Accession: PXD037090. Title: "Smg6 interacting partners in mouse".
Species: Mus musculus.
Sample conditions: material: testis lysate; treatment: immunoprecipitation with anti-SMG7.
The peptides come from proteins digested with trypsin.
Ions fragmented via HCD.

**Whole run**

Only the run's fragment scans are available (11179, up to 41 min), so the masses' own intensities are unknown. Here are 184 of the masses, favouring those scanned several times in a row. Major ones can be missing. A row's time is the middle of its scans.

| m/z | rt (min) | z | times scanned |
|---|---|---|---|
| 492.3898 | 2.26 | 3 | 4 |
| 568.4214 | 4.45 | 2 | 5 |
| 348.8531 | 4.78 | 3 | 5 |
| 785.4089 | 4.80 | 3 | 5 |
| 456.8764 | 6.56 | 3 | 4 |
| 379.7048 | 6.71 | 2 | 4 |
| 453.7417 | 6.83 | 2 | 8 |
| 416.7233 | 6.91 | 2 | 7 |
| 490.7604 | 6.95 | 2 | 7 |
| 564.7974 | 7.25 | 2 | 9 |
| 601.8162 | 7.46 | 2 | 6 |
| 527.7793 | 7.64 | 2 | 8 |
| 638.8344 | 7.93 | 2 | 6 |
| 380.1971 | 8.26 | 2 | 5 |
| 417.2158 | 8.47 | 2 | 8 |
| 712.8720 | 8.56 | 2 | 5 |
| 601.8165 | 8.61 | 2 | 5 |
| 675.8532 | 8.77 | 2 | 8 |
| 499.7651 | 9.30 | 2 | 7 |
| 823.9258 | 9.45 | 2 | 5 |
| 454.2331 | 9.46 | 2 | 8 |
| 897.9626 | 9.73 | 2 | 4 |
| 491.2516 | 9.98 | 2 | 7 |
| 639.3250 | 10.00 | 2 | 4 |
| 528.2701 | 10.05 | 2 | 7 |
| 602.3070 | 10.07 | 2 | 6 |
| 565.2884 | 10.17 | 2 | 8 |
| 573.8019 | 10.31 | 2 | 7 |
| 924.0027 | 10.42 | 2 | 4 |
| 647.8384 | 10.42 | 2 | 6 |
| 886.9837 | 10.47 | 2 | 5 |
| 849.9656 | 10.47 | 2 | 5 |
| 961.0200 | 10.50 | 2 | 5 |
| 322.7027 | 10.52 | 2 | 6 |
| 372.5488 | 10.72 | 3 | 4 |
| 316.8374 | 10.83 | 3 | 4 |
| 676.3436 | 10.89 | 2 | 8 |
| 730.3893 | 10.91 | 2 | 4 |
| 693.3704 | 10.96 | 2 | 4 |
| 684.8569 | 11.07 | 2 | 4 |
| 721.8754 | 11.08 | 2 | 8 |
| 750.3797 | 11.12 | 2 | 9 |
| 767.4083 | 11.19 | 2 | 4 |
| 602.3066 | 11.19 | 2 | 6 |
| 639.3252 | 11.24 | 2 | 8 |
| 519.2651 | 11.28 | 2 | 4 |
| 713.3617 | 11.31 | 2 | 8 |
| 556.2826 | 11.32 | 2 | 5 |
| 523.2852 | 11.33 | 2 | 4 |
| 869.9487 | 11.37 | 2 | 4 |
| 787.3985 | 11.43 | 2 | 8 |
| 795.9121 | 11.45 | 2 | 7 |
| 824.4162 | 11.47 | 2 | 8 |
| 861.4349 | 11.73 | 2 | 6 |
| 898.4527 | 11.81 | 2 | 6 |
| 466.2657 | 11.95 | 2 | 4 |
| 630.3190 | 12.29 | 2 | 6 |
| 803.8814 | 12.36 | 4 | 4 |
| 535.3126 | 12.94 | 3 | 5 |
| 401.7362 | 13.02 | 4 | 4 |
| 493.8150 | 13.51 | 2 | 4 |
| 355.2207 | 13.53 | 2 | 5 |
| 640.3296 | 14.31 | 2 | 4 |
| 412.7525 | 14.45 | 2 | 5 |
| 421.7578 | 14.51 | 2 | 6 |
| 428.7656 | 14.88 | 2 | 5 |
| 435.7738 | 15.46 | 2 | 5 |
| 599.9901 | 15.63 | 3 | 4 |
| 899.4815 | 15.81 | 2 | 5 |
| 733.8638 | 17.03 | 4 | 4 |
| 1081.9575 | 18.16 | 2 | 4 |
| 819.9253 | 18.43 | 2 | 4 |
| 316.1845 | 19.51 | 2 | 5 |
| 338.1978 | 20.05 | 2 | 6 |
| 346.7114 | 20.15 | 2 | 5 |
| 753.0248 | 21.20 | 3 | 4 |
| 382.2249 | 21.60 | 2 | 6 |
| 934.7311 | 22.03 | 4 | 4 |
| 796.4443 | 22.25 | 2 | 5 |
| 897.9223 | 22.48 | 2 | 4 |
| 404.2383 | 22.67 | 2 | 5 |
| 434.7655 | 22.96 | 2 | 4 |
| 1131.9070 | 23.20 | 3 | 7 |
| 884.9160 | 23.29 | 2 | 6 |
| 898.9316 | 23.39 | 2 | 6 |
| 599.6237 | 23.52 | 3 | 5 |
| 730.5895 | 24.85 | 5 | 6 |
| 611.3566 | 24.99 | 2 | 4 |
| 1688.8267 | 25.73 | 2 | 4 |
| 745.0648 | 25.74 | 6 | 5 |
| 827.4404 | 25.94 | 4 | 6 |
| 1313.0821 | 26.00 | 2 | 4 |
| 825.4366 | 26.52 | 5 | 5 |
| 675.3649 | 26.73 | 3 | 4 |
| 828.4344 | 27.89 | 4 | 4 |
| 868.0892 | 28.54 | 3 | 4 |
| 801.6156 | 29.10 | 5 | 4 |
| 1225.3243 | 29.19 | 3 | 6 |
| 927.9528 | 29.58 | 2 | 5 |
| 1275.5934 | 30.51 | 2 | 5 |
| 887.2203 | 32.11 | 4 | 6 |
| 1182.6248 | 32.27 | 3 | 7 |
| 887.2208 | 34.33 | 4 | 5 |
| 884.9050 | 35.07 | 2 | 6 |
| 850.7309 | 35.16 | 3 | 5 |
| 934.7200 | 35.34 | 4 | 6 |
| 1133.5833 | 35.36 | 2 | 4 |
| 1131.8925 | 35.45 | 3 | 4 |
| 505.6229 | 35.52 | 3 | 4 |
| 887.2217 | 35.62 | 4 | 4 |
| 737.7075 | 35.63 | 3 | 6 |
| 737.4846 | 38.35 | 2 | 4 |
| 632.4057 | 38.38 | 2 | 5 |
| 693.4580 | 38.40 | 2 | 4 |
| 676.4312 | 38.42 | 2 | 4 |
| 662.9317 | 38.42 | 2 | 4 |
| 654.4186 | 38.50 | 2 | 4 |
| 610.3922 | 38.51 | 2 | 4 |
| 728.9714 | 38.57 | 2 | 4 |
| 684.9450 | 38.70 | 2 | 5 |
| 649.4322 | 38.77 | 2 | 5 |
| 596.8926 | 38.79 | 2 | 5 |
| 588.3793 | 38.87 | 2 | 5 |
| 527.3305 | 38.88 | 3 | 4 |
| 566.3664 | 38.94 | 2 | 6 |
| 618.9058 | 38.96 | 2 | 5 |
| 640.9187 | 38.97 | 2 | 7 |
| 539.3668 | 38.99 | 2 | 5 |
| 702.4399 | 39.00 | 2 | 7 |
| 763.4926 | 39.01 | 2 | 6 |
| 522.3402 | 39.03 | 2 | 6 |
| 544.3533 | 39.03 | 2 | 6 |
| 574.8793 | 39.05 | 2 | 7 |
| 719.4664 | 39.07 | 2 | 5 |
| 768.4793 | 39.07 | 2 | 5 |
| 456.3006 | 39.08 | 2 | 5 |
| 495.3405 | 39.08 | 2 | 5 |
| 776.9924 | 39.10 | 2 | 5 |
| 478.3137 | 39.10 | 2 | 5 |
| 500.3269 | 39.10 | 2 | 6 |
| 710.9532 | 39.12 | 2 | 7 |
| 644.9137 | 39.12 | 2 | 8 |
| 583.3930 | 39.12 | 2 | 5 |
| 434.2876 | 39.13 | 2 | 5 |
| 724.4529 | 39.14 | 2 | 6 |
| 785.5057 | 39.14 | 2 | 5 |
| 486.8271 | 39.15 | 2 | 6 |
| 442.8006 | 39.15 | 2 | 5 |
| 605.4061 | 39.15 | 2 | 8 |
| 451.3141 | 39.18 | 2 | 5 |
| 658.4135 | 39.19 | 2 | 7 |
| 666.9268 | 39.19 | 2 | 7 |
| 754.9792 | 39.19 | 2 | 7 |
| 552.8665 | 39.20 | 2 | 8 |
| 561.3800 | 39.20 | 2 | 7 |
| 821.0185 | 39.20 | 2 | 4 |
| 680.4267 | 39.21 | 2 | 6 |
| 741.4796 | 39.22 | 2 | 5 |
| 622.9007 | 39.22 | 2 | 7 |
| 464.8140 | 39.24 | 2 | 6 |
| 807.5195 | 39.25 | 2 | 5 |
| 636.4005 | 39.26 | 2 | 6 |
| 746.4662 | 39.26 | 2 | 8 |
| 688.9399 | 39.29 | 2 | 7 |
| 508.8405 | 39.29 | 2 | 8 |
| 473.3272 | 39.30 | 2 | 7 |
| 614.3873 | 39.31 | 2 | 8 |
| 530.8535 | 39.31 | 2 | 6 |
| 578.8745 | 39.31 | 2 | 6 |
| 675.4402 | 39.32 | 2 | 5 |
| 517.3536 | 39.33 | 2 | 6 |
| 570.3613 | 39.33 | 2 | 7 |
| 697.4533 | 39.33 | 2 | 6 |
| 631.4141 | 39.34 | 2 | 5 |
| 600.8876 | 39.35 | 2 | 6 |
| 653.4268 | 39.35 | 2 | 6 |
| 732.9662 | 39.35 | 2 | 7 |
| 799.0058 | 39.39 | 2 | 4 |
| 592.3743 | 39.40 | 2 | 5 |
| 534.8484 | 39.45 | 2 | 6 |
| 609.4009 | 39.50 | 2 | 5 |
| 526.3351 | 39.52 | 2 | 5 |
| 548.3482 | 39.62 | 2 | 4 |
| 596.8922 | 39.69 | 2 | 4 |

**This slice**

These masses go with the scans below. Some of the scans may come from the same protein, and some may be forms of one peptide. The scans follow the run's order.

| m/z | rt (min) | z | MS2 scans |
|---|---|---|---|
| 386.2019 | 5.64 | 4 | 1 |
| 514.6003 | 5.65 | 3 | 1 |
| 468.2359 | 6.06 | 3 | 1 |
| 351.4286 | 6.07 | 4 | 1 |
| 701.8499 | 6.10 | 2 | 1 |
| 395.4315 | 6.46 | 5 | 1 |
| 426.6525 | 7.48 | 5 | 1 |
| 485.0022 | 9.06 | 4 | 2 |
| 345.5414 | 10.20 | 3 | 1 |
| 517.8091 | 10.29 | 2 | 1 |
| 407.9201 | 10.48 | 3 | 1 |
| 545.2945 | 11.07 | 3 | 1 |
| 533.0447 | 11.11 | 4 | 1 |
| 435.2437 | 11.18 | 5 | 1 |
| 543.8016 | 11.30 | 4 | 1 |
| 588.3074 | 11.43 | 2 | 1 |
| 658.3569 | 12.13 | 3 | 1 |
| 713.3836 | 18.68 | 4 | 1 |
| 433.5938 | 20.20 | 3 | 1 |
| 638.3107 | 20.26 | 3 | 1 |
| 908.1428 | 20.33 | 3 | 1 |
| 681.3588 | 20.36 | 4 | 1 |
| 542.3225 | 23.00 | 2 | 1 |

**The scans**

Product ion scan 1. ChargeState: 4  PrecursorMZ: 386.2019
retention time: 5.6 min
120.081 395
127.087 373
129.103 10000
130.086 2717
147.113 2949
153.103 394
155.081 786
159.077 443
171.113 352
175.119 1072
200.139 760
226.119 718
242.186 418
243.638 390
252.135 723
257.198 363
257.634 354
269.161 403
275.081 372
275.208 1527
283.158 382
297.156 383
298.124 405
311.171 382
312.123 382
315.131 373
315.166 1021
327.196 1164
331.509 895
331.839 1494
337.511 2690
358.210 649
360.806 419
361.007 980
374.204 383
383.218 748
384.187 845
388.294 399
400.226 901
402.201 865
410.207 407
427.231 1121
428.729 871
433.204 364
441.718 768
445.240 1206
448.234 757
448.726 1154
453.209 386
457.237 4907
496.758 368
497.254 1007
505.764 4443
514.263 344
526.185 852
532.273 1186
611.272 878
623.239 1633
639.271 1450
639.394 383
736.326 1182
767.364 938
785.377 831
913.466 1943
Annotation:
- 147.113: y1 +K
- 275.208: y2 +K
- 388.294: y3 +L
- 639.394: y5 +NH
- 428.729: y7++ +GC[Carbamidomethyl]
- 913.466: y8 +G
- 457.237: y8++
- 505.764: y9++ +P
- 337.511: y9+++
- 200.139: b2 +AK
- 358.210: b4 +AS
- 445.240: b5 +S
- 532.273: b6 +S
- 315.166: b7++ +P
- 129.103: y1-H2O
- 130.086: y1-NH3
- 257.198: y2-H2O
- 448.726: y8-NH3++
- 497.254: y9-NH3++
- 127.087: b3-H2O++
- 427.231: b5-H2O
- 514.263: b6-H2O
- 257.634: b6-H2O++
- 155.081: int(PG)
- 159.077: int(AS)
- 242.186: int(LK)
- 275.081: int(C[Carbamidomethyl]N)
- 374.204: int(KASS)
- 623.239: int(PGGC[Carbamidomethyl]NH)
Leading candidate: AKASSSPGGC[Carbamidomethyl]NHLKK [99%]
From: RIKEN cDNA 4930407I10 gene (4930407I10Rik, D3Z5T8)

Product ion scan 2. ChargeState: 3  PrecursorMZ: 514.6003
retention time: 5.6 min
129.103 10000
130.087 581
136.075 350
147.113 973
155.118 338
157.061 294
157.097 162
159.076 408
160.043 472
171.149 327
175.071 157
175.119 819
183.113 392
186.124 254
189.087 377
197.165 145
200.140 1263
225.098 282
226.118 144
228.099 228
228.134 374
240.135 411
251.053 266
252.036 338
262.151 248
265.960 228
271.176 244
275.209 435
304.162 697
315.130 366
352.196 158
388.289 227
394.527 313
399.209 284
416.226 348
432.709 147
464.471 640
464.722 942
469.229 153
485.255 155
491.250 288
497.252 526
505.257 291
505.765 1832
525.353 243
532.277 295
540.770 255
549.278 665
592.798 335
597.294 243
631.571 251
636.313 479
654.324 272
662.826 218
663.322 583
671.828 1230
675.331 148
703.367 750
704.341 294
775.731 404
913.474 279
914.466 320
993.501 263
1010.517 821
The same neutral mass as scan 1, in a different charge state and at about the same time. Recurring here: that scan's b2, b6, y1, y2, y3, y8 and y9++.
Annotation:
- 147.113: y1 +K
- 275.209: y2 +K
- 388.289: y3 +L
- 525.353: y4 +H
- 913.474: y8
- 1010.517: y9 +P
- 505.765: y9++
- 549.278: y10++ +S
- 592.798: y11++ +S
- 636.313: y12++ +S
- 671.828: y13++ +A
- 200.140: b2 +AK
- 271.176: b3 +A
- 532.277: b6 +SSS
- 129.103: y1-H2O
- 130.087: y1-NH3
- 993.501: y9-NH3
- 497.252: y9-NH3++
- 540.770: y10-NH3++
- 662.826: y13-H2O++
- 663.322: y13-NH3++
- 183.113: b2-NH3
Leading candidate: AKASSSPGGC[Carbamidomethyl]NHLKK [99%]
From: RIKEN cDNA 4930407I10 gene (4930407I10Rik, D3Z5T8)

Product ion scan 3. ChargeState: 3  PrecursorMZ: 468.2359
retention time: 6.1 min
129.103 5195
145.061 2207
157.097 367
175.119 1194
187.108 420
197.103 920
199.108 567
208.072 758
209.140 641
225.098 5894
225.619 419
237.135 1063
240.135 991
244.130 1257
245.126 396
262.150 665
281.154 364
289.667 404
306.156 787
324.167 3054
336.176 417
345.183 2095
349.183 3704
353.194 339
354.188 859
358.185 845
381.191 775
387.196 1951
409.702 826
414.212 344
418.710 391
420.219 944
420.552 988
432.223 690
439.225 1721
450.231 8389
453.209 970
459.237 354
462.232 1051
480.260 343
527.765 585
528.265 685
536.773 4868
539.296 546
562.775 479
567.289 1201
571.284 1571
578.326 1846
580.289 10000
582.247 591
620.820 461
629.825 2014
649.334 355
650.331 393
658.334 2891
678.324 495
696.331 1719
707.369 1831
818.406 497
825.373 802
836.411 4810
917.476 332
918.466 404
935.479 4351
Annotation:
- 175.119: y1 +R
- 262.150: y2 +S
- 349.183: y3 +S
- 450.231: y4 +T
- 225.619: y4++
- 578.326: y5 +K
- 289.667: y5++
- 707.369: y6 +E
- 354.188: y6++
- 836.411: y7 +E
- 418.710: y7++
- 935.479: y8 +V
- 536.773: y9++ +H
- 580.289: y10++ +S
- 387.196: y10+++
- 629.825: y11++ +V
- 420.219: y11+++
- 658.334: y12++ +G
- 439.225: y12+++
- 145.061: b2 +SG
- 244.130: b3 +V
- 567.289: b6 +SHV
- 696.331: b7 +E
- 825.373: b8 +E
- 527.765: b10++ +KT
- 571.284: b11++ +S
- 245.126: y2-NH3
- 432.223: y4-H2O
- 281.154: y5-NH3++
- 345.183: y6-H2O++
- 818.406: y7-H2O
- 409.702: y7-H2O++
- 917.476: y8-H2O
- 459.237: y8-H2O++
- 528.265: y9-NH3++
- 620.820: y11-H2O++
- 649.334: y12-H2O++
- 678.324: b7-H2O
- 539.296: a6
- 462.232: precursor-H2O+++
- 129.103: int(GV-CO)
- 157.097: int(GV)
- 187.108: int(VS)
- 197.103: int(SH-CO)
- 209.140: int(HV-CO)
- 225.098: int(SH)
- 237.135: int(HV)
- 306.156: int(VSH-H2O)
- 324.167: int(VSH)
- 381.191: int(GVSH)
- 453.209: int(SHVE)
- 420.552: y11+++ 13C
Leading candidate: SGVSHVEEKTSSR [99%]
From: RIKEN cDNA 4930407I10 gene (4930407I10Rik, D3Z5T8)

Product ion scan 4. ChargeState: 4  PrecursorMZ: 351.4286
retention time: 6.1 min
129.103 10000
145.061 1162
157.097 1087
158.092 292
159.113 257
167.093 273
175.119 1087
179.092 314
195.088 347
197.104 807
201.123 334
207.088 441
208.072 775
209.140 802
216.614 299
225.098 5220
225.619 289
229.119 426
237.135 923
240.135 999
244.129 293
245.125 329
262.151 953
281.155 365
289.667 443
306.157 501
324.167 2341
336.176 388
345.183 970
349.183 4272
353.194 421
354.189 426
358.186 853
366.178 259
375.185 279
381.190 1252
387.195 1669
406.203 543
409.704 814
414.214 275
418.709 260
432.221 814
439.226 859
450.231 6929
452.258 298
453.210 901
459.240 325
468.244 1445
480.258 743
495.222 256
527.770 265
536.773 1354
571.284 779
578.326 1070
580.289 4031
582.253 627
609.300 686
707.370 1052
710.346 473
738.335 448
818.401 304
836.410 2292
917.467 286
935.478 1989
The same neutral mass as scan 3, in a different charge state and at about the same time. Shared peaks include that scan's y6++, y7, y7++, y8, y9++, y10++, y10+++ and y12+++.
Annotation:
- 175.119: y1 +R
- 262.151: y2 +S
- 349.183: y3 +S
- 450.231: y4 +T
- 225.619: y4++
- 578.326: y5 +K
- 289.667: y5++
- 707.370: y6 +E
- 354.189: y6++
- 836.410: y7 +E
- 418.709: y7++
- 935.478: y8 +V
- 468.244: y8++
- 536.773: y9++ +H
- 358.186: y9+++
- 580.289: y10++ +S
- 387.195: y10+++
- 439.226: y12+++ +GV
- 145.061: b2 +SG
- 244.129: b3 +V
- 571.284: b11++
- 381.190: b11+++
- 158.092: y1-NH3
- 245.125: y2-NH3
- 432.221: y4-H2O
- 216.614: y4-H2O++
- 281.155: y5-NH3++
- 345.183: y6-H2O++
- 818.401: y7-H2O
- 409.704: y7-H2O++
- 917.467: y8-H2O
- 459.240: y8-H2O++
- 129.103: int(GV-CO)
- 157.097: int(GV)
- 197.104: int(SH-CO)
- 201.123: int(VE-CO)
- 207.088: int(SH-H2O)
- 209.140: int(HV-CO)
- 225.098: int(SH)
- 229.119: int(VE)
- 237.135: int(HV)
- 306.157: int(VSH-H2O)
- 324.167: int(VSH)
- 366.178: int(HVE)
- 453.210: int(SHVE)
- 495.222: int(HVEE)
Leading candidate: SGVSHVEEKTSSR [99%]
From: RIKEN cDNA 4930407I10 gene (4930407I10Rik, D3Z5T8)

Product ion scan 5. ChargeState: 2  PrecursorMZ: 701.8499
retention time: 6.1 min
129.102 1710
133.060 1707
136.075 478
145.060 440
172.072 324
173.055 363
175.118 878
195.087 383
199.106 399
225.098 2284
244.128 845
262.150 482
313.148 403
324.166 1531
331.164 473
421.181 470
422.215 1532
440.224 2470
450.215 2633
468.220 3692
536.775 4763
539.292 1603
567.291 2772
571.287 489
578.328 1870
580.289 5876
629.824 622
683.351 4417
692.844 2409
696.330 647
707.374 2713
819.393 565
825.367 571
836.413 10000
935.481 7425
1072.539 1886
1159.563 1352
Same neutral mass as scan 4, at another charge and at about the same time. Recurring here: scan 4's y1, y2, y5, y6, y7, y8, y9++ and y10++.
Annotation:
- 175.118: y1 +R
- 262.150: y2 +S
- 578.328: y5 +KTS
- 707.374: y6 +E
- 836.413: y7 +E
- 935.481: y8 +V
- 1072.539: y9 +H
- 536.775: y9++
- 1159.563: y10 +S
- 580.289: y10++
- 629.824: y11++ +V
- 145.060: b2 +SG
- 244.128: b3 +V
- 331.164: b4 +S
- 468.220: b5 +H
- 567.291: b6 +V
- 696.330: b7 +E
- 825.367: b8 +E
- 571.287: b11++ +KTS
- 819.393: y7-NH3
- 313.148: b4-H2O
- 450.215: b5-H2O
- 440.224: a5
- 539.292: a6
- 692.844: precursor-H2O++
- 225.098: int(SH)
- 324.166: int(VSH)
Leading candidate: SGVSHVEEKTSSR [99%]
From: RIKEN cDNA 4930407I10 gene (4930407I10Rik, D3Z5T8)

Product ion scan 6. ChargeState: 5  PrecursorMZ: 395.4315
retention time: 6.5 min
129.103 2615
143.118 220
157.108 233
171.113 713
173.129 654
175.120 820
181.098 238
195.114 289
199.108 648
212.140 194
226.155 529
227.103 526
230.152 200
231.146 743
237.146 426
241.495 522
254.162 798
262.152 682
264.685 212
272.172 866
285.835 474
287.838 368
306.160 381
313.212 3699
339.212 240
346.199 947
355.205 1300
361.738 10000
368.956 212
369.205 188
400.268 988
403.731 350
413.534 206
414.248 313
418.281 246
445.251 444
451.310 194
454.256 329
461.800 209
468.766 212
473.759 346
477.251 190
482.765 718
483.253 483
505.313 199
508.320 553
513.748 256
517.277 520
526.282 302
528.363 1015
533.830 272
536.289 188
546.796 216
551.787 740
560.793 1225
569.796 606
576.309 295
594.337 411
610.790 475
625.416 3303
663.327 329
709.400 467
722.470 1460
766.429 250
Annotation:
- 175.120: y1 +R
- 272.172: y2 +P
- 400.268: y3 +K
- 528.363: y4 +K
- 264.685: y4++
- 625.416: y5 +P
- 313.212: y5++
- 722.470: y6 +P
- 361.738: y6++
- 241.495: y6+++
- 418.281: y7++ +I
- 461.800: y8++ +S
- 505.313: y9++ +S
- 254.162: b2 +RP
- 709.400: b6
- 403.731: b7++ +P
- 454.256: b8++ +T
- 482.765: b9++ +G
- 526.282: b10++ +S
- 569.796: b11++ +S
- 157.108: y1-H2O
- 346.199: b6-H2O++
- 445.251: b8-H2O++
- 473.759: b9-H2O++
- 517.277: b10-H2O++
- 560.793: b11-H2O++
- 171.113: int(PT-CO)
- 181.098: int(PT-H2O)
- 195.114: int(PP)
- 199.108: int(PT)
- 212.140: int(TK-H2O)
- 226.155: int(KP)
- 227.103: int(PE)
- 230.152: int(TK)
Leading candidate: RPTKPEPTGSSIPPKKPR [99%]
From: RIKEN cDNA 4930407I10 gene (4930407I10Rik, D3Z5T8)

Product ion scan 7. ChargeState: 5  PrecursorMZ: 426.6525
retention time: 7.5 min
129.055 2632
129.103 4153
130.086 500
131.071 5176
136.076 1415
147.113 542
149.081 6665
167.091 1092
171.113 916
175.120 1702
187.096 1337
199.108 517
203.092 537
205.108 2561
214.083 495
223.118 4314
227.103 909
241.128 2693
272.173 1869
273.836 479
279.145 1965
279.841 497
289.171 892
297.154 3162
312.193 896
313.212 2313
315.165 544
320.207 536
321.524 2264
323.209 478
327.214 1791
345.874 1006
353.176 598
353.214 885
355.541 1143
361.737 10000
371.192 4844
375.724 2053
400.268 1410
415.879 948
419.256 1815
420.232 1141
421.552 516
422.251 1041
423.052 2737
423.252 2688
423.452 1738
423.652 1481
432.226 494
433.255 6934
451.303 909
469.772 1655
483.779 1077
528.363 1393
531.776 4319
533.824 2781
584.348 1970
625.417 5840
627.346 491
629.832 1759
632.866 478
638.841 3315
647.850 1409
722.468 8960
Relative to scan 6, the neutral mass is about 156.10 Da heavier. Shared peaks include that scan's y1, y2, y3, y4, y5, y6 and y6++. Shifted by that mass, divided by the ion's charge: that scan's b11++ to 647.850 (b12++ here).
Annotation:
- 175.120: y1 +R
- 272.173: y2 +P
- 400.268: y3 +K
- 528.363: y4 +K
- 625.417: y5 +P
- 722.468: y6 +P
- 361.737: y6++
- 533.824: y10++
- 584.348: y11++ +T
- 422.251: y12+++ +P
- 313.212: b2 +RR
- 320.207: b5++ +PTK
- 433.255: b7++ +PE
- 289.171: b7+++
- 321.524: b8+++ +P
- 647.850: b12++
- 638.841: b12-H2O++
- 423.052: precursor-H2O^5
- 423.252: precursor-NH3^5
- 171.113: int(PT-CO)
- 199.108: int(PT)
- 227.103: int(PE)
- 323.209: int(PPK)
- 451.303: int(PPKK)
- 423.452: precursor-NH3^5 13C
- 423.652: precursor-NH3^5 13C2
Leading candidate: RRPTKPEPTGSSIPPKKPR [99%]
From: RIKEN cDNA 4930407I10 gene (4930407I10Rik, D3Z5T8)

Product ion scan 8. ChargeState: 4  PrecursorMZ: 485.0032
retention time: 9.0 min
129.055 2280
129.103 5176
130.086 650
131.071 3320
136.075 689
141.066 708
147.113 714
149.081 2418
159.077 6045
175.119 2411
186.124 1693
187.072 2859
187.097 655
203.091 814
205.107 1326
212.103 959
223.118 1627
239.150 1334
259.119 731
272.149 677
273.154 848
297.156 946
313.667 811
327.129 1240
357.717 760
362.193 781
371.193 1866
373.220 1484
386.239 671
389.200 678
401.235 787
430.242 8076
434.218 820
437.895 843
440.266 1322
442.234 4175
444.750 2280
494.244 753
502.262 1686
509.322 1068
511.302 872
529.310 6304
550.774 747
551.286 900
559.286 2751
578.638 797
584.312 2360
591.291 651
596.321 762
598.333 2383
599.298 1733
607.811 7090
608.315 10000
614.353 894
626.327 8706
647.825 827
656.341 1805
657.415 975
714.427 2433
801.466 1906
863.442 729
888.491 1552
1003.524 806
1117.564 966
Annotation:
- 175.119: y1 +R
- 373.220: y3 +PT
- 430.242: y4 +G
- 529.310: y5 +V
- 714.427: y7 +GK
- 357.717: y7++
- 801.466: y8 +S
- 401.235: y8++
- 888.491: y9 +S
- 444.750: y9++
- 1003.524: y10 +D
- 502.262: y10++
- 1117.564: y11 +N
- 559.286: y11++
- 607.811: y12++ +P
- 656.341: y13++ +P
- 437.895: y13+++
- 551.286: y16+++ +RPS
- 584.312: y17+++ +V
- 187.072: b2 +DA
- 626.327: b6
- 313.667: b6++
- 362.193: b7++ +P
- 511.302: y5-H2O
- 550.774: y11-NH3++
- 599.298: y12-NH3++
- 647.825: y13-NH3++
- 608.315: b6-H2O
- 159.077: a2
- 598.333: a6
- 186.124: int(GK)
- 212.103: int(PN)
- 273.154: int(SGK)
- 327.129: int(PND)
- 440.266: int(VRPS)
Leading candidate: DAVRPSPPNDSSGKVGPTR [99%]
From: RIKEN cDNA 4930407I10 gene (4930407I10Rik, D3Z5T8)

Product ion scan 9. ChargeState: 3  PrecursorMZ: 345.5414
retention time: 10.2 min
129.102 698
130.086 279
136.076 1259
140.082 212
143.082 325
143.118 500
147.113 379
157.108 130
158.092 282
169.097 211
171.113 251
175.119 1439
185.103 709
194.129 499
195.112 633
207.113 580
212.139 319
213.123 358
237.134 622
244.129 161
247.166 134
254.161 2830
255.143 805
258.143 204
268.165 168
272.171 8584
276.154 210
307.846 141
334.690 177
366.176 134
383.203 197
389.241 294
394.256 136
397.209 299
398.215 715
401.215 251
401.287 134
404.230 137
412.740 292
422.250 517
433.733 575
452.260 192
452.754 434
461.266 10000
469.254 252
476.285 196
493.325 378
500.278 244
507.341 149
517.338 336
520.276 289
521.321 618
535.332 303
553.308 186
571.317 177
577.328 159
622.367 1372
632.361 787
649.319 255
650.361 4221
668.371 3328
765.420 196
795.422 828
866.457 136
Annotation:
- 175.119: y1 +R
- 272.171: y2 +P
- 401.215: y3 +E
- 500.278: y4 +V
- 571.317: y5 +A
- 668.371: y6 +P
- 334.690: y6++
- 412.740: y7++ +R
- 461.266: y8++ +P
- 307.846: y8+++
- 535.332: b5
- 157.108: y1-H2O
- 158.092: y1-NH3
- 254.161: y2-H2O
- 255.143: y2-NH3
- 383.203: y3-H2O
- 553.308: y5-H2O
- 650.361: y6-H2O
- 404.230: y7-NH3++
- 452.260: y8-H2O++
- 452.754: y8-NH3++
- 507.341: a5
- 169.097: int(PA)
- 268.165: int(PAV)
- 397.209: int(PAVE)
- 422.250: int(PRPA)
- 521.321: int(PRPAV)
Leading candidate: IPRPAVEPR [99%]
From: RIKEN cDNA 4930407I10 gene (4930407I10Rik, D3Z5T8)
Likely also present: VAAYDKLEK [z=3] - y1 147.113, b2 171.113, y2 276.154, y3 389.241, y5 632.361, y6 795.422, y7 866.457

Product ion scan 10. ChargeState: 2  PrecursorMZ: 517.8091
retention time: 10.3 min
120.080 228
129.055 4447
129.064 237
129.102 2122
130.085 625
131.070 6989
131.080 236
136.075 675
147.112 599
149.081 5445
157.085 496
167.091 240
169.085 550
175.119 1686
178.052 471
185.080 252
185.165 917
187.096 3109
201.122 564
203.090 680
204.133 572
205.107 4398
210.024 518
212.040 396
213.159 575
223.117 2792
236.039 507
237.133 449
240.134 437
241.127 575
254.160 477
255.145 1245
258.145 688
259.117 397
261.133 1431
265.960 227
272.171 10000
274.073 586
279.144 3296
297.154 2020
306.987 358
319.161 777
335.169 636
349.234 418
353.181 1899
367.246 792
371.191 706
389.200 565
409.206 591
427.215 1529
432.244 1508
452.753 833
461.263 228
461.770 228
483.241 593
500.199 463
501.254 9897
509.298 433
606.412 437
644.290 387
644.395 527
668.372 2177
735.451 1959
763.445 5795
The same neutral mass as scan 9, in a different charge state and at about the same time. Shared peaks include scan 9's y1, y2, y6 and y8++.
Annotation:
- 175.119: y1 +R
- 272.171: y2 +P
- 668.372: y6
- 461.263: y8++ +PR
- 367.246: b3 +IPR
- 763.445: b7
- 254.160: y2-H2O
- 255.145: y2-NH3
- 452.753: y8-NH3++
- 349.234: b3-H2O
- 735.451: a7
- 509.298: precursor-NH3++
Leading candidate: IPRPAVEPR [90%]
From: RIKEN cDNA 4930407I10 gene (4930407I10Rik, D3Z5T8)

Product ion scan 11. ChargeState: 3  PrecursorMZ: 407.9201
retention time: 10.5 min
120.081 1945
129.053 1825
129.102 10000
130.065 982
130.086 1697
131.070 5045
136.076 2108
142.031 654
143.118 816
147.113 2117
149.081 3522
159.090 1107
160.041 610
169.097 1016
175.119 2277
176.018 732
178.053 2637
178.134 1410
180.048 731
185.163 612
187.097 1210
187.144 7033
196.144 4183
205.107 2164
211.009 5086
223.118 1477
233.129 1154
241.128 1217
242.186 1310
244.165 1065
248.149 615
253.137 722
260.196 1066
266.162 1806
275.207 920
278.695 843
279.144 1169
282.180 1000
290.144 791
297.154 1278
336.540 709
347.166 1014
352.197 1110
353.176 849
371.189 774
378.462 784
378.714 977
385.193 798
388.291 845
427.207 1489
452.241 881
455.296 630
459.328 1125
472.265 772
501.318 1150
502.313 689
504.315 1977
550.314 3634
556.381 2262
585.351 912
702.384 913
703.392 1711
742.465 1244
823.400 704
Annotation:
- 147.113: y1 +K
- 275.207: y2 +K
- 388.291: y3 +L
- 459.328: y4 +A
- 556.381: y5 +P
- 278.695: y5++
- 742.465: y6 +W
- 504.315: y8++ +HK
- 336.540: y8+++
- 352.197: b3 +TLH
- 129.102: y1-H2O
- 130.086: y1-NH3
- 187.144: a2
- 282.180: int(PAL)
- 452.241: int(HKW)
- 159.090: immonium W
Leading candidate: TLHKWPALKK [99%]
From: RIKEN cDNA 4930407I10 gene (4930407I10Rik, D3Z5T8)

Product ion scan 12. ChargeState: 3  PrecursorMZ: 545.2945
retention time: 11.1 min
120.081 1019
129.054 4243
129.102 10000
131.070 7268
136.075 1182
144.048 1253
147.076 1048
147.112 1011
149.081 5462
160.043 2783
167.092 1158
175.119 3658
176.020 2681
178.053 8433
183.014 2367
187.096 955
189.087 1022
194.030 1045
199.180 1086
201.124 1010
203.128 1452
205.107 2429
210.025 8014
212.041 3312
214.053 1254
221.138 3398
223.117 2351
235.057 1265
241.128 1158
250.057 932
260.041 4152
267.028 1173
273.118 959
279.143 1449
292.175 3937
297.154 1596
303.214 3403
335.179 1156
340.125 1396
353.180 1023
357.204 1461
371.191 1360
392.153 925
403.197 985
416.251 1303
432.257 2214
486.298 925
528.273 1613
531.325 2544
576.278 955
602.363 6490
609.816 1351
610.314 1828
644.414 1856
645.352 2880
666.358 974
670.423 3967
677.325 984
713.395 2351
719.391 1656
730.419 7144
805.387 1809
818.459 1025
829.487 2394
Annotation:
- 175.119: y1 +R
- 303.214: y2 +K
- 432.257: y3 +E
- 531.325: y4 +V
- 602.363: y5 +A
- 730.419: y6 +Q
- 829.487: y7 +V
- 609.816: y10++ +C[Carbamidomethyl]TQ
- 666.358: y11++ +L
- 416.251: b4
- 576.278: b5 +C[Carbamidomethyl]
- 677.325: b6 +T
- 805.387: b7 +Q
- 403.197: b7++
- 713.395: y6-NH3
- 357.204: y6-NH3++
- 147.076: a2
- 610.314: y10++ 13C
Leading candidate: SSKLC[Carbamidomethyl]TQVQAVEKR [99%]
From: RIKEN cDNA 4930407I10 gene (4930407I10Rik, D3Z5T8)

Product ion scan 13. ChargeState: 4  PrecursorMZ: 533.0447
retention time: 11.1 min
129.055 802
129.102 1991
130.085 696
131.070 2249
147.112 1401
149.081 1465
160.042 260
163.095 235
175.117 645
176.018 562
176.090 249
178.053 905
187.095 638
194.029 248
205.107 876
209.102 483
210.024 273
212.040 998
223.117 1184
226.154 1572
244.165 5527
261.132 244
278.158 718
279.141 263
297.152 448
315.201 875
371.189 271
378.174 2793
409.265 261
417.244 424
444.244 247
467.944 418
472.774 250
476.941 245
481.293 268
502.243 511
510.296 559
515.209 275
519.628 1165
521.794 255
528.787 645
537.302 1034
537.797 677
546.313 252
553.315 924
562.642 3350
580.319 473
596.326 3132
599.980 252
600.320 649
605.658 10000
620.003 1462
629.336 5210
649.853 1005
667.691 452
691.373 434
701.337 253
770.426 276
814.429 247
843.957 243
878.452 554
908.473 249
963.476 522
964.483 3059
Annotation:
- 147.112: y1 +K
- 244.165: y2 +P
- 315.201: y3 +A
- 444.244: y4 +E
- 701.337: y6 +QE
- 814.429: y7 +I
- 175.117: b4+++
- 481.293: b9++
- 476.941: b13+++
- 519.628: b14+++ +Q
- 562.642: b15+++ +E
- 605.658: b16+++ +E
- 629.336: b17+++ +A
- 129.102: y1-H2O
- 130.085: y1-NH3
- 226.154: y2-H2O
- 409.265: b3-NH3
- 472.774: b9-NH3++
- 537.302: b10-NH3++
- 649.853: b12-NH3++
- 770.426: b14-NH3++
- 528.787: precursor-NH3++++
- 371.189: int(IQE)
Leading candidate: RIRPPGGAREPQIQEEAPK [99%]
From: RIKEN cDNA 4930407I10 gene (4930407I10Rik, D3Z5T8)

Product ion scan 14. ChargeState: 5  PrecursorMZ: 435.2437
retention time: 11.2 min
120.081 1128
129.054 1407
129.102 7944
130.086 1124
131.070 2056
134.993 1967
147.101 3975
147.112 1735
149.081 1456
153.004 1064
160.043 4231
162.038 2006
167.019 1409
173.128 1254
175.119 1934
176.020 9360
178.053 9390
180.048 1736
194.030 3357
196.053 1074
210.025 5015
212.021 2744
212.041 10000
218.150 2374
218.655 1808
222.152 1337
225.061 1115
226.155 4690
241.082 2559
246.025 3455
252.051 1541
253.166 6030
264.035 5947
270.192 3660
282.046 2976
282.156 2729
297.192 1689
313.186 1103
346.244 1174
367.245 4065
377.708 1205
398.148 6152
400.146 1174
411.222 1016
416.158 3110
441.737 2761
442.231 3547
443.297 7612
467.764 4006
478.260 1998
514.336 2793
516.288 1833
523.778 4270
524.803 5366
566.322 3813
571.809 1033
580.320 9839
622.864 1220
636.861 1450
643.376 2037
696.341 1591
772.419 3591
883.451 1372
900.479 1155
Annotation:
- 147.112: y1 +K
- 218.150: y2 +A
- 346.244: y3 +K
- 443.297: y4 +P
- 222.152: y4++
- 514.336: y5 +A
- 643.376: y6 +E
- 772.419: y7 +E
- 900.479: y8 +Q
- 270.192: b2 +IR
- 367.245: b3 +P
- 467.764: b9++
- 516.288: b10++ +P
- 580.320: b11++ +Q
- 636.861: b12++ +I
- 129.102: y1-H2O
- 130.086: y1-NH3
- 313.186: y6-H2O++
- 377.708: y7-H2O++
- 883.451: y8-NH3
- 441.737: y8-H2O++
- 442.231: y8-NH3++
- 253.166: b2-NH3
- 175.119: b3-H2O++
- 571.809: b11-NH3++
- 297.192: int(APK)
Leading candidate: IRPPGGAREPQIQEEAPKAK [99%]
From: RIKEN cDNA 4930407I10 gene (4930407I10Rik, D3Z5T8)

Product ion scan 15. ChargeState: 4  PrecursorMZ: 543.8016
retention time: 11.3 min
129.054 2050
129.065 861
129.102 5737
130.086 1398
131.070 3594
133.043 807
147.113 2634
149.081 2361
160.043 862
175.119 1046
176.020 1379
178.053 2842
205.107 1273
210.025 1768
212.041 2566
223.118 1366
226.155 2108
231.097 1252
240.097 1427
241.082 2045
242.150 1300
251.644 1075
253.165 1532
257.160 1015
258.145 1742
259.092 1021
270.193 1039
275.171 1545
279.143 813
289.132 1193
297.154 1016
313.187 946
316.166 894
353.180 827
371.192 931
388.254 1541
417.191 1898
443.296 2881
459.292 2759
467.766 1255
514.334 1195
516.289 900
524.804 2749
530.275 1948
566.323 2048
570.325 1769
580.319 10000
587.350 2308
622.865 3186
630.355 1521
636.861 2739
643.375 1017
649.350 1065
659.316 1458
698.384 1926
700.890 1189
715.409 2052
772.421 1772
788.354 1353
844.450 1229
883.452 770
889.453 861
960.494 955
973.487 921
The same neutral mass as scan 14, at another charge and at about the same time. Shared peaks include that scan's b10++, b11++, b12++, y1, y4, y5, y6 and y7.
Annotation:
- 147.113: y1 +K
- 443.296: y4 +PKA
- 514.334: y5 +A
- 643.375: y6 +E
- 772.421: y7 +E
- 258.145: y7+++
- 270.193: b2 +IR
- 467.766: b9++
- 516.289: b10++ +P
- 580.319: b11++ +Q
- 636.861: b12++ +I
- 700.890: b13++ +Q
- 129.102: y1-H2O
- 130.086: y1-NH3
- 313.187: y6-H2O++
- 883.452: y8-NH3
- 253.165: b2-NH3
- 175.119: b3-H2O++
- 353.180: int(IQE-H2O)
- 371.192: int(IQE)
Leading candidate: IRPPGGAREPQIQEEAPKAK [99%]
From: RIKEN cDNA 4930407I10 gene (4930407I10Rik, D3Z5T8)

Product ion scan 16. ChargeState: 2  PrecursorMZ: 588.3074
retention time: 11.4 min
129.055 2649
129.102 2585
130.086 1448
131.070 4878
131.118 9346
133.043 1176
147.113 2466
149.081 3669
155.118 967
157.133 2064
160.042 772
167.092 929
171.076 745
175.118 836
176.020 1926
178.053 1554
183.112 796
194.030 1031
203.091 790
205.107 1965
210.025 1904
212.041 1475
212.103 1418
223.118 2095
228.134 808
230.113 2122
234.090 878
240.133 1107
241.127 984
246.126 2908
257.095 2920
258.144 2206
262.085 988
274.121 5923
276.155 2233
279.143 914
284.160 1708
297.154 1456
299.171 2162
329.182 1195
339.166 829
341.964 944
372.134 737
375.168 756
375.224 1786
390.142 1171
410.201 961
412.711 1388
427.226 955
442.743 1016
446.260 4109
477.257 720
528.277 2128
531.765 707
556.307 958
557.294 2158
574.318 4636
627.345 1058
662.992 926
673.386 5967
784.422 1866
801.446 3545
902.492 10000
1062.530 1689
Annotation:
- 147.113: y1 +K
- 276.155: y2 +E
- 375.224: y3 +V
- 446.260: y4 +A
- 574.318: y5 +Q
- 673.386: y6 +V
- 801.446: y7 +Q
- 902.492: y8 +T
- 1062.530: y9 +C[Carbamidomethyl]
- 531.765: y9++
- 274.121: b2 +LC[Carbamidomethyl]
- 375.168: b3 +T
- 129.102: y1-H2O
- 130.086: y1-NH3
- 258.144: y2-H2O
- 556.307: y5-H2O
- 557.294: y5-NH3
- 784.422: y7-NH3
- 442.743: y8-H2O++
- 246.126: a2
- 212.103: int(TQ-H2O)
- 228.134: int(QV)
- 230.113: int(TQ)
- 234.090: int(C[Carbamidomethyl]T-CO)
- 262.085: int(C[Carbamidomethyl]T)
- 299.171: int(VQA)
- 329.182: int(TQV)
- 372.134: int(C[Carbamidomethyl]TQ-H2O)
- 390.142: int(C[Carbamidomethyl]TQ)
- 427.226: int(QVQA)
- 133.043: immonium C(cam)
Leading candidate: LC[Carbamidomethyl]TQVQAVEK [99%]
From: RIKEN cDNA 4930407I10 gene (4930407I10Rik, D3Z5T8)

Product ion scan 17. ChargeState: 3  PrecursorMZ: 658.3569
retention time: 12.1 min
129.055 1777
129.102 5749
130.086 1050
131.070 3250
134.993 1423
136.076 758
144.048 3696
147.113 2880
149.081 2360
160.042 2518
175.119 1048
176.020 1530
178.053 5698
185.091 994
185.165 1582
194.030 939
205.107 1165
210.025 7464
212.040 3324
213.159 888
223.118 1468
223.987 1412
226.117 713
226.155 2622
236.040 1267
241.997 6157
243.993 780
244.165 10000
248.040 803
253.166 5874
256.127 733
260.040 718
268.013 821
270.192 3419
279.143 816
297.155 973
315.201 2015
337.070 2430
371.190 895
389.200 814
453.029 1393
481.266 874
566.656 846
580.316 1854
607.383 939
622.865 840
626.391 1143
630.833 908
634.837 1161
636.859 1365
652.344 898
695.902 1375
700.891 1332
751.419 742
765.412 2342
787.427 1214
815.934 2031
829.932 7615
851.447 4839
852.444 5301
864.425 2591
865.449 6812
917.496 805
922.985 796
Against scan 13, the neutral mass is about 156.10 Da lighter. Shared peaks include that scan's y1, y2 and y3.
Annotation:
- 147.113: y1 +K
- 244.165: y2 +P
- 315.201: y3 +A
- 852.444: y16++
- 270.192: b2 +IR
- 580.316: b11++
- 636.859: b12++ +I
- 700.891: b13++ +Q
- 765.412: b14++ +E
- 829.932: b15++ +E
- 865.449: b16++ +A
- 129.102: y1-H2O
- 130.086: y1-NH3
- 226.155: y2-H2O
- 253.166: b2-NH3
- 175.119: b3-H2O++
- 917.496: b9-NH3
- 652.344: precursor-H2O+++
- 371.190: int(IQE)
Leading candidate: IRPPGGAREPQIQEEAPK [90%]
From: RIKEN cDNA 4930407I10 gene (4930407I10Rik, D3Z5T8)

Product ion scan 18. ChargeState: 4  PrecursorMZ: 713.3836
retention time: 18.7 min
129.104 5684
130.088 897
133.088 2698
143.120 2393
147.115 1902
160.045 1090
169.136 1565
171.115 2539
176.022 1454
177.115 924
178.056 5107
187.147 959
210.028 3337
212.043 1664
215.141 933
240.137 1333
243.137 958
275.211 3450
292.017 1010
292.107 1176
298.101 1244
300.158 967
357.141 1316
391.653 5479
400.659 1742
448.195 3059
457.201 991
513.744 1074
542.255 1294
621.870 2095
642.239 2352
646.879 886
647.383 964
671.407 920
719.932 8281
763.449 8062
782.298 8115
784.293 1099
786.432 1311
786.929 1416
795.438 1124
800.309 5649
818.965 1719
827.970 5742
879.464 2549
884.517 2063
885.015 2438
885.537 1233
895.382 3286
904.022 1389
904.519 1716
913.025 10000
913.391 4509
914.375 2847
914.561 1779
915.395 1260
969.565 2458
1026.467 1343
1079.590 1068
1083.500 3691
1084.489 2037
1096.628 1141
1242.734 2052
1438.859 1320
Annotation:
- 147.115: y1 +K
- 275.211: y2 +K
- 1242.734: y11
- 621.870: y11++
- 671.407: y12++ +V
- 1438.859: y13 +P
- 719.932: y13++
- 763.449: y14++ +S
- 827.970: y15++ +E
- 884.517: y16++ +L
- 913.025: y17++ +G
- 969.565: y18++ +L
- 298.101: b2 +HC[Carbamidomethyl]
- 642.239: b5 +ESQ
- 357.141: b6++ +A
- 800.309: b7 +S
- 400.659: b7++
- 913.391: b8 +L
- 457.201: b8++
- 513.744: b9++ +L
- 1083.500: b10 +G
- 542.255: b10++
- 129.104: y1-H2O
- 130.088: y1-NH3
- 818.965: y15-H2O++
- 904.022: y17-H2O++
- 904.519: y17-NH3++
- 1096.628: y21-NH3++
- 782.298: b7-H2O
- 391.653: b7-H2O++
- 895.382: b8-H2O
- 448.195: b8-H2O++
- 143.120: int(LG-CO)
- 171.115: int(LG)
- 215.141: int(LE-CO)
- 243.137: int(LE)
- 300.158: int(GLE)
- 885.015: y16++ 13C
Leading candidate: HC[Carbamidomethyl]ESQASLLGLESPVGTQSRPVLEKK [90%]
From: RIKEN cDNA 4930407I10 gene (4930407I10Rik, D3Z5T8)

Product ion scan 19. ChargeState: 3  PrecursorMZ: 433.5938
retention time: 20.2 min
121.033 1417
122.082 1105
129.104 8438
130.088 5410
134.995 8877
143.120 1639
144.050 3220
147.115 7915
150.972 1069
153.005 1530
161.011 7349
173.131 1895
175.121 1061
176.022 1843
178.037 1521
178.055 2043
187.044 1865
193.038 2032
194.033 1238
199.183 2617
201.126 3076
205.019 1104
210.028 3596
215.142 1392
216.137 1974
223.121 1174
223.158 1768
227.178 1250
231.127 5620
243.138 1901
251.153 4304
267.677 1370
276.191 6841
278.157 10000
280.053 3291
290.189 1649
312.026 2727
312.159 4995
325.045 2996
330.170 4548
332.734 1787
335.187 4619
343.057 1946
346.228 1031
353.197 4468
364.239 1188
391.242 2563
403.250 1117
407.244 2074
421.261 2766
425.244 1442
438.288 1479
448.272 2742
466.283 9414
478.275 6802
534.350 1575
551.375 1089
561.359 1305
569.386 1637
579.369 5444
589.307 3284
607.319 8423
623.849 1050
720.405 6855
Annotation:
- 147.115: y1 +K
- 278.157: y2 +M
- 391.242: y3 +L
- 478.275: y4 +S
- 607.319: y5 +E
- 720.405: y6 +L
- 216.137: b2 +SK
- 353.197: b3 +H
- 466.283: b4 +L
- 579.369: b5 +L
- 290.189: b5++
- 129.104: y1-H2O
- 130.088: y1-NH3
- 231.127: y4-NH3++
- 589.307: y5-H2O
- 335.187: b3-H2O
- 448.272: b4-H2O
- 561.359: b5-H2O
- 438.288: a4
- 551.375: a5
- 173.131: int(SL-CO)
- 199.183: int(LL-CO)
- 201.126: int(SL)
- 215.142: int(LE-CO)
- 223.158: int(HL-CO)
- 227.178: int(LL)
- 243.138: int(LE)
- 251.153: int(HL)
- 312.159: int(LES-H2O)
- 330.170: int(LES)
- 364.239: int(HLL)
Leading candidate: SKHLLLESLMK [90%]
From: RIKEN cDNA 4930407I10 gene (4930407I10Rik, D3Z5T8)

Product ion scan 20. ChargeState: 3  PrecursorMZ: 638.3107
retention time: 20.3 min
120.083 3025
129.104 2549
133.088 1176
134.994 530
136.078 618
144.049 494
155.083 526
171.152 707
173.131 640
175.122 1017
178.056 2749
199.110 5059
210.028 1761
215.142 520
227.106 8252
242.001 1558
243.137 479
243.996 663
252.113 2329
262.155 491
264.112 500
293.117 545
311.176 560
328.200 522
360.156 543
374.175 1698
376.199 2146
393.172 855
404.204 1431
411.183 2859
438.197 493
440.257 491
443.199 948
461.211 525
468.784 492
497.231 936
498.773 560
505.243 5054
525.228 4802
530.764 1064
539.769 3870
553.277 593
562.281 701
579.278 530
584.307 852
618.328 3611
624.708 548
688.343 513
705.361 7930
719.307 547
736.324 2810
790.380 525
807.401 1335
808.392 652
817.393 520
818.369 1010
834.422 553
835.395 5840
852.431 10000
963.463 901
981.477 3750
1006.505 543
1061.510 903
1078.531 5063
Annotation:
- 175.122: y1 +R
- 262.155: y2 +S
- 376.199: y3 +N
- 505.243: y4 +E
- 618.328: y5 +I
- 705.361: y6 +S
- 852.431: y7 +F
- 981.477: y8 +E
- 1078.531: y9 +P
- 539.769: y9++
- 411.183: b3 +SWH
- 525.228: b4 +N
- 736.324: b7 +PGG
- 835.395: b8 +V
- 834.422: y7-H2O
- 963.463: y8-H2O
- 1061.510: y9-NH3
- 530.764: y9-H2O++
- 393.172: b3-H2O
- 360.156: b7-NH3++
- 818.369: b8-NH3
- 497.231: a4
- 807.401: a8
- 155.083: int(PG)
- 199.110: int(PE-CO)
- 215.142: int(IE-CO)
- 227.106: int(PE)
- 243.137: int(IE)
- 252.113: int(HN)
- 311.176: int(PGGV)
- 374.175: int(PEF)
- 438.197: int(WHN)
- 461.211: int(PEFS)
- 120.083: immonium F
Leading candidate: SWHNPGGVPEFSIENSR [90%]
From: RIKEN cDNA 4930407I10 gene (4930407I10Rik, D3Z5T8)

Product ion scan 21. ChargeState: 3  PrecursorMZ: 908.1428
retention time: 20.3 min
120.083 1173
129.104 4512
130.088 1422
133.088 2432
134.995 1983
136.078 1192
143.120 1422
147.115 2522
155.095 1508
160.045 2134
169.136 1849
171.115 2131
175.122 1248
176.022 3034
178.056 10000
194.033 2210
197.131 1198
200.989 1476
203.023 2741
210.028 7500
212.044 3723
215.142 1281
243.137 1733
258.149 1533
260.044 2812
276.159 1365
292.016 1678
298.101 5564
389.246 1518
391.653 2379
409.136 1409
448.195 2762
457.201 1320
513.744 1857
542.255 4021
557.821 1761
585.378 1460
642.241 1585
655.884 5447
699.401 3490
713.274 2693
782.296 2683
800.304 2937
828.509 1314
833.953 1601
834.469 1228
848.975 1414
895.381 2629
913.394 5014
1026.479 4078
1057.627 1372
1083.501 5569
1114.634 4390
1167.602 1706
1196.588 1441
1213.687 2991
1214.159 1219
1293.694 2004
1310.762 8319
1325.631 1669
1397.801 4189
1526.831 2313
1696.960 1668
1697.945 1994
Relative to scan 18, this peptide measures about 128.10 Da lighter. Recurring here: scan 18's b5, b7, b8, b8++, b9++, b10, b10++ and y1. Moved by the same mass, divided by the ion's charge: scan 18's y11 to 1114.634 (y10 here), y11++ to 557.821 (y10++ here), y13 to 1310.762 (y12 here), y13++ to 655.884 (y12++ here), y14++ to 699.401 (y13++ here).
Annotation:
- 147.115: y1 +K
- 276.159: y2 +E
- 389.246: y3 +L
- 828.509: y7
- 1114.634: y10 +GTQ
- 557.821: y10++
- 1310.762: y12 +PV
- 655.884: y12++
- 1397.801: y13 +S
- 699.401: y13++
- 1526.831: y14 +E
- 1696.960: y16 +GL
- 848.975: y16++
- 298.101: b2 +HC[Carbamidomethyl]
- 642.241: b5 +ESQ
- 713.274: b6 +A
- 800.304: b7 +S
- 913.394: b8 +L
- 457.201: b8++
- 1026.479: b9 +L
- 513.744: b9++
- 1083.501: b10 +G
- 542.255: b10++
- 1196.588: b11 +L
- 1325.631: b12 +E
- 1167.602: b22++
- 129.104: y1-H2O
- 130.088: y1-NH3
- 258.149: y2-H2O
- 409.136: b3-H2O
- 782.296: b7-H2O
- 391.653: b7-H2O++
- 895.381: b8-H2O
- 448.195: b8-H2O++
- 143.120: int(LG-CO)
- 169.136: int(PV-CO)
- 171.115: int(LG)
- 197.131: int(PV)
- 215.142: int(LE-CO)
- 243.137: int(LE)
Leading candidate: HC[Carbamidomethyl]ESQASLLGLESPVGTQSRPVLEK [90%]
From: RIKEN cDNA 4930407I10 gene (4930407I10Rik, D3Z5T8)

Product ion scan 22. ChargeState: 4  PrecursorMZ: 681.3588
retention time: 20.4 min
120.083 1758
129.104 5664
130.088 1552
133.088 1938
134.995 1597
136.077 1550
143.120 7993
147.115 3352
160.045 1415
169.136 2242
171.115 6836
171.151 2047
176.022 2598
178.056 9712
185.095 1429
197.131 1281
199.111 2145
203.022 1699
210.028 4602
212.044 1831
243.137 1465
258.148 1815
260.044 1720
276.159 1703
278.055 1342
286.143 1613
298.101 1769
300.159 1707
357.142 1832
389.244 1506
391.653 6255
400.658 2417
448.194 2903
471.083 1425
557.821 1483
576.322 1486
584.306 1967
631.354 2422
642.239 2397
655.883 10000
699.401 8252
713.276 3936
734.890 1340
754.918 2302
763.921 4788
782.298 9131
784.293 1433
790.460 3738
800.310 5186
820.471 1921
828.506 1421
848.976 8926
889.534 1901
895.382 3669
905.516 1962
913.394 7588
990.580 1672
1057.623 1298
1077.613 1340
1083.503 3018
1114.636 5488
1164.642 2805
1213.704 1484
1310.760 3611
Same neutral mass as scan 21, in a different charge state and at about the same time. Shared peaks include that scan's y3, y7, y10, y10++, y12, y12++, y13++ and y16++.
Annotation:
- 147.115: y1 +K
- 276.159: y2 +E
- 389.244: y3 +L
- 828.506: y7
- 1057.623: y9 +TQ
- 1114.636: y10 +G
- 557.821: y10++
- 1213.704: y11 +V
- 1310.760: y12 +P
- 655.883: y12++
- 699.401: y13++ +S
- 763.921: y14++ +E
- 820.471: y15++ +L
- 848.976: y16++ +G
- 905.516: y17++ +L
- 298.101: b2 +HC[Carbamidomethyl]
- 642.239: b5 +ESQ
- 713.276: b6 +A
- 357.142: b6++
- 800.310: b7 +S
- 400.658: b7++
- 913.394: b8 +L
- 1083.503: b10 +LG
- 129.104: y1-H2O
- 130.088: y1-NH3
- 258.148: y2-H2O
- 754.918: y14-H2O++
- 782.298: b7-H2O
- 391.653: b7-H2O++
- 895.382: b8-H2O
- 448.194: b8-H2O++
- 143.120: int(LG-CO)
- 169.136: int(PV-CO)
- 171.115: int(LG)
- 185.095: int(SP)
- 197.131: int(PV)
- 243.137: int(LE)
- 300.159: int(GLE)
Leading candidate: HC[Carbamidomethyl]ESQASLLGLESPVGTQSRPVLEK [99%]
From: RIKEN cDNA 4930407I10 gene (4930407I10Rik, D3Z5T8)

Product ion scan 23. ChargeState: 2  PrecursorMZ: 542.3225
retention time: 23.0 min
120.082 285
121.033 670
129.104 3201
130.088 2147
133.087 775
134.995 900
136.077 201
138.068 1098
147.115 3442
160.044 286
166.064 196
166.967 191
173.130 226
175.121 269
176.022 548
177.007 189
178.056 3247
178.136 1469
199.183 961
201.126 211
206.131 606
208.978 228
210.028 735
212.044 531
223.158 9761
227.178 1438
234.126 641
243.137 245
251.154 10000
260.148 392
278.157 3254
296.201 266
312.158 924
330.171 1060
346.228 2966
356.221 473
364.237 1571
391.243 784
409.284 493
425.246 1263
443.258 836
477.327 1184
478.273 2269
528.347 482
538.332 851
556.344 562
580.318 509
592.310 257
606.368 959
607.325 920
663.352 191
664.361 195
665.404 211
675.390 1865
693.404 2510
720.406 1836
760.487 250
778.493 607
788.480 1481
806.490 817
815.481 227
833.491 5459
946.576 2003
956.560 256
Compared with scan 19, the neutral mass is about 215.13 Da lighter. Shared peaks include that scan's y1, y2, y3, y4, y5 and y6. Shifted by that mass: scan 19's b4 to 251.154 (b2 here), b5 to 364.237 (b3 here).
Annotation:
- 147.115: y1 +K
- 278.157: y2 +M
- 391.243: y3 +L
- 478.273: y4 +S
- 607.325: y5 +E
- 720.406: y6 +L
- 833.491: y7 +L
- 946.576: y8 +L
- 251.154: b2 +HL
- 364.237: b3 +L
- 477.327: b4 +L
- 606.368: b5 +E
- 693.404: b6 +S
- 806.490: b7 +L
- 129.104: y1-H2O
- 130.088: y1-NH3
- 260.148: y2-H2O
- 815.481: y7-H2O
- 346.228: b3-H2O
- 675.390: b6-H2O
- 788.480: b7-H2O
- 223.158: a2
- 665.404: a6
- 778.493: a7
- 173.130: int(SL-CO)
- 199.183: int(LL-CO)
- 201.126: int(SL)
- 227.178: int(LL)
- 243.137: int(LE)
- 312.158: int(LES-H2O)
- 330.171: int(LES)
- 356.221: int(LLE)
- 443.258: int(LLES)
Leading candidate: HLLLESLMK [90%]
From: RIKEN cDNA 4930407I10 gene (4930407I10Rik, D3Z5T8)

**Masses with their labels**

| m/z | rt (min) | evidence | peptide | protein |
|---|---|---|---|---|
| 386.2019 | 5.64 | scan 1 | AKASSSPGGC[Carbamidomethyl]NHLKK | RIKEN cDNA 4930407I10 gene (D3Z5T8) |
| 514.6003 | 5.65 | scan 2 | AKASSSPGGC[Carbamidomethyl]NHLKK | RIKEN cDNA 4930407I10 gene (D3Z5T8) |
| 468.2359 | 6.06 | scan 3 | SGVSHVEEKTSSR | RIKEN cDNA 4930407I10 gene (D3Z5T8) |
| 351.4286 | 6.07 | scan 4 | SGVSHVEEKTSSR | RIKEN cDNA 4930407I10 gene (D3Z5T8) |
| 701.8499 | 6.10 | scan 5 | SGVSHVEEKTSSR | RIKEN cDNA 4930407I10 gene (D3Z5T8) |
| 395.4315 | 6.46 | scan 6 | RPTKPEPTGSSIPPKKPR | RIKEN cDNA 4930407I10 gene (D3Z5T8) |
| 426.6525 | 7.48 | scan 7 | RRPTKPEPTGSSIPPKKPR | RIKEN cDNA 4930407I10 gene (D3Z5T8) |
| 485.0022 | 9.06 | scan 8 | DAVRPSPPNDSSGKVGPTR | RIKEN cDNA 4930407I10 gene (D3Z5T8) |
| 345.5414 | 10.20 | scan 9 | IPRPAVEPR | RIKEN cDNA 4930407I10 gene (D3Z5T8) |
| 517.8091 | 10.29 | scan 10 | IPRPAVEPR | RIKEN cDNA 4930407I10 gene (D3Z5T8) |
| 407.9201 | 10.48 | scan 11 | TLHKWPALKK | RIKEN cDNA 4930407I10 gene (D3Z5T8) |
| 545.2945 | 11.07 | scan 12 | SSKLC[Carbamidomethyl]TQVQAVEKR | RIKEN cDNA 4930407I10 gene (D3Z5T8) |
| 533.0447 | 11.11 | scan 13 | RIRPPGGAREPQIQEEAPK | RIKEN cDNA 4930407I10 gene (D3Z5T8) |
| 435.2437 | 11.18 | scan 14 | IRPPGGAREPQIQEEAPKAK | RIKEN cDNA 4930407I10 gene (D3Z5T8) |
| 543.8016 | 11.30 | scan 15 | IRPPGGAREPQIQEEAPKAK | RIKEN cDNA 4930407I10 gene (D3Z5T8) |
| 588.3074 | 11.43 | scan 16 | LC[Carbamidomethyl]TQVQAVEK | RIKEN cDNA 4930407I10 gene (D3Z5T8) |
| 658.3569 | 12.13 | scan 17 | IRPPGGAREPQIQEEAPK | RIKEN cDNA 4930407I10 gene (D3Z5T8) |
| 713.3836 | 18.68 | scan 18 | HC[Carbamidomethyl]ESQASLLGLESPVGTQSRPVLEKK | RIKEN cDNA 4930407I10 gene (D3Z5T8) |
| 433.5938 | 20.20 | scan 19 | SKHLLLESLMK | RIKEN cDNA 4930407I10 gene (D3Z5T8) |
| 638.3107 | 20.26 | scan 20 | SWHNPGGVPEFSIENSR | RIKEN cDNA 4930407I10 gene (D3Z5T8) |
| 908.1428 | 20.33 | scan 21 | HC[Carbamidomethyl]ESQASLLGLESPVGTQSRPVLEK | RIKEN cDNA 4930407I10 gene (D3Z5T8) |
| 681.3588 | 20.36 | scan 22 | HC[Carbamidomethyl]ESQASLLGLESPVGTQSRPVLEK | RIKEN cDNA 4930407I10 gene (D3Z5T8) |
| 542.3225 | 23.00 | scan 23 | HLLLESLMK | RIKEN cDNA 4930407I10 gene (D3Z5T8) |

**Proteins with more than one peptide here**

- Scans 1, 2, 3, 4, 5, 6, 7, 8, 9, 10, 11, 12, 13, 14, 15, 16, 17, 18, 19, 20, 21, 22 and 23: 17 peptides of RIKEN cDNA 4930407I10 gene (4930407I10Rik, D3Z5T8). These scans cover residues 996-1014, 1136-1156, 1208-1286, 1292-1317 and 1324-1351 of its 1512 residues.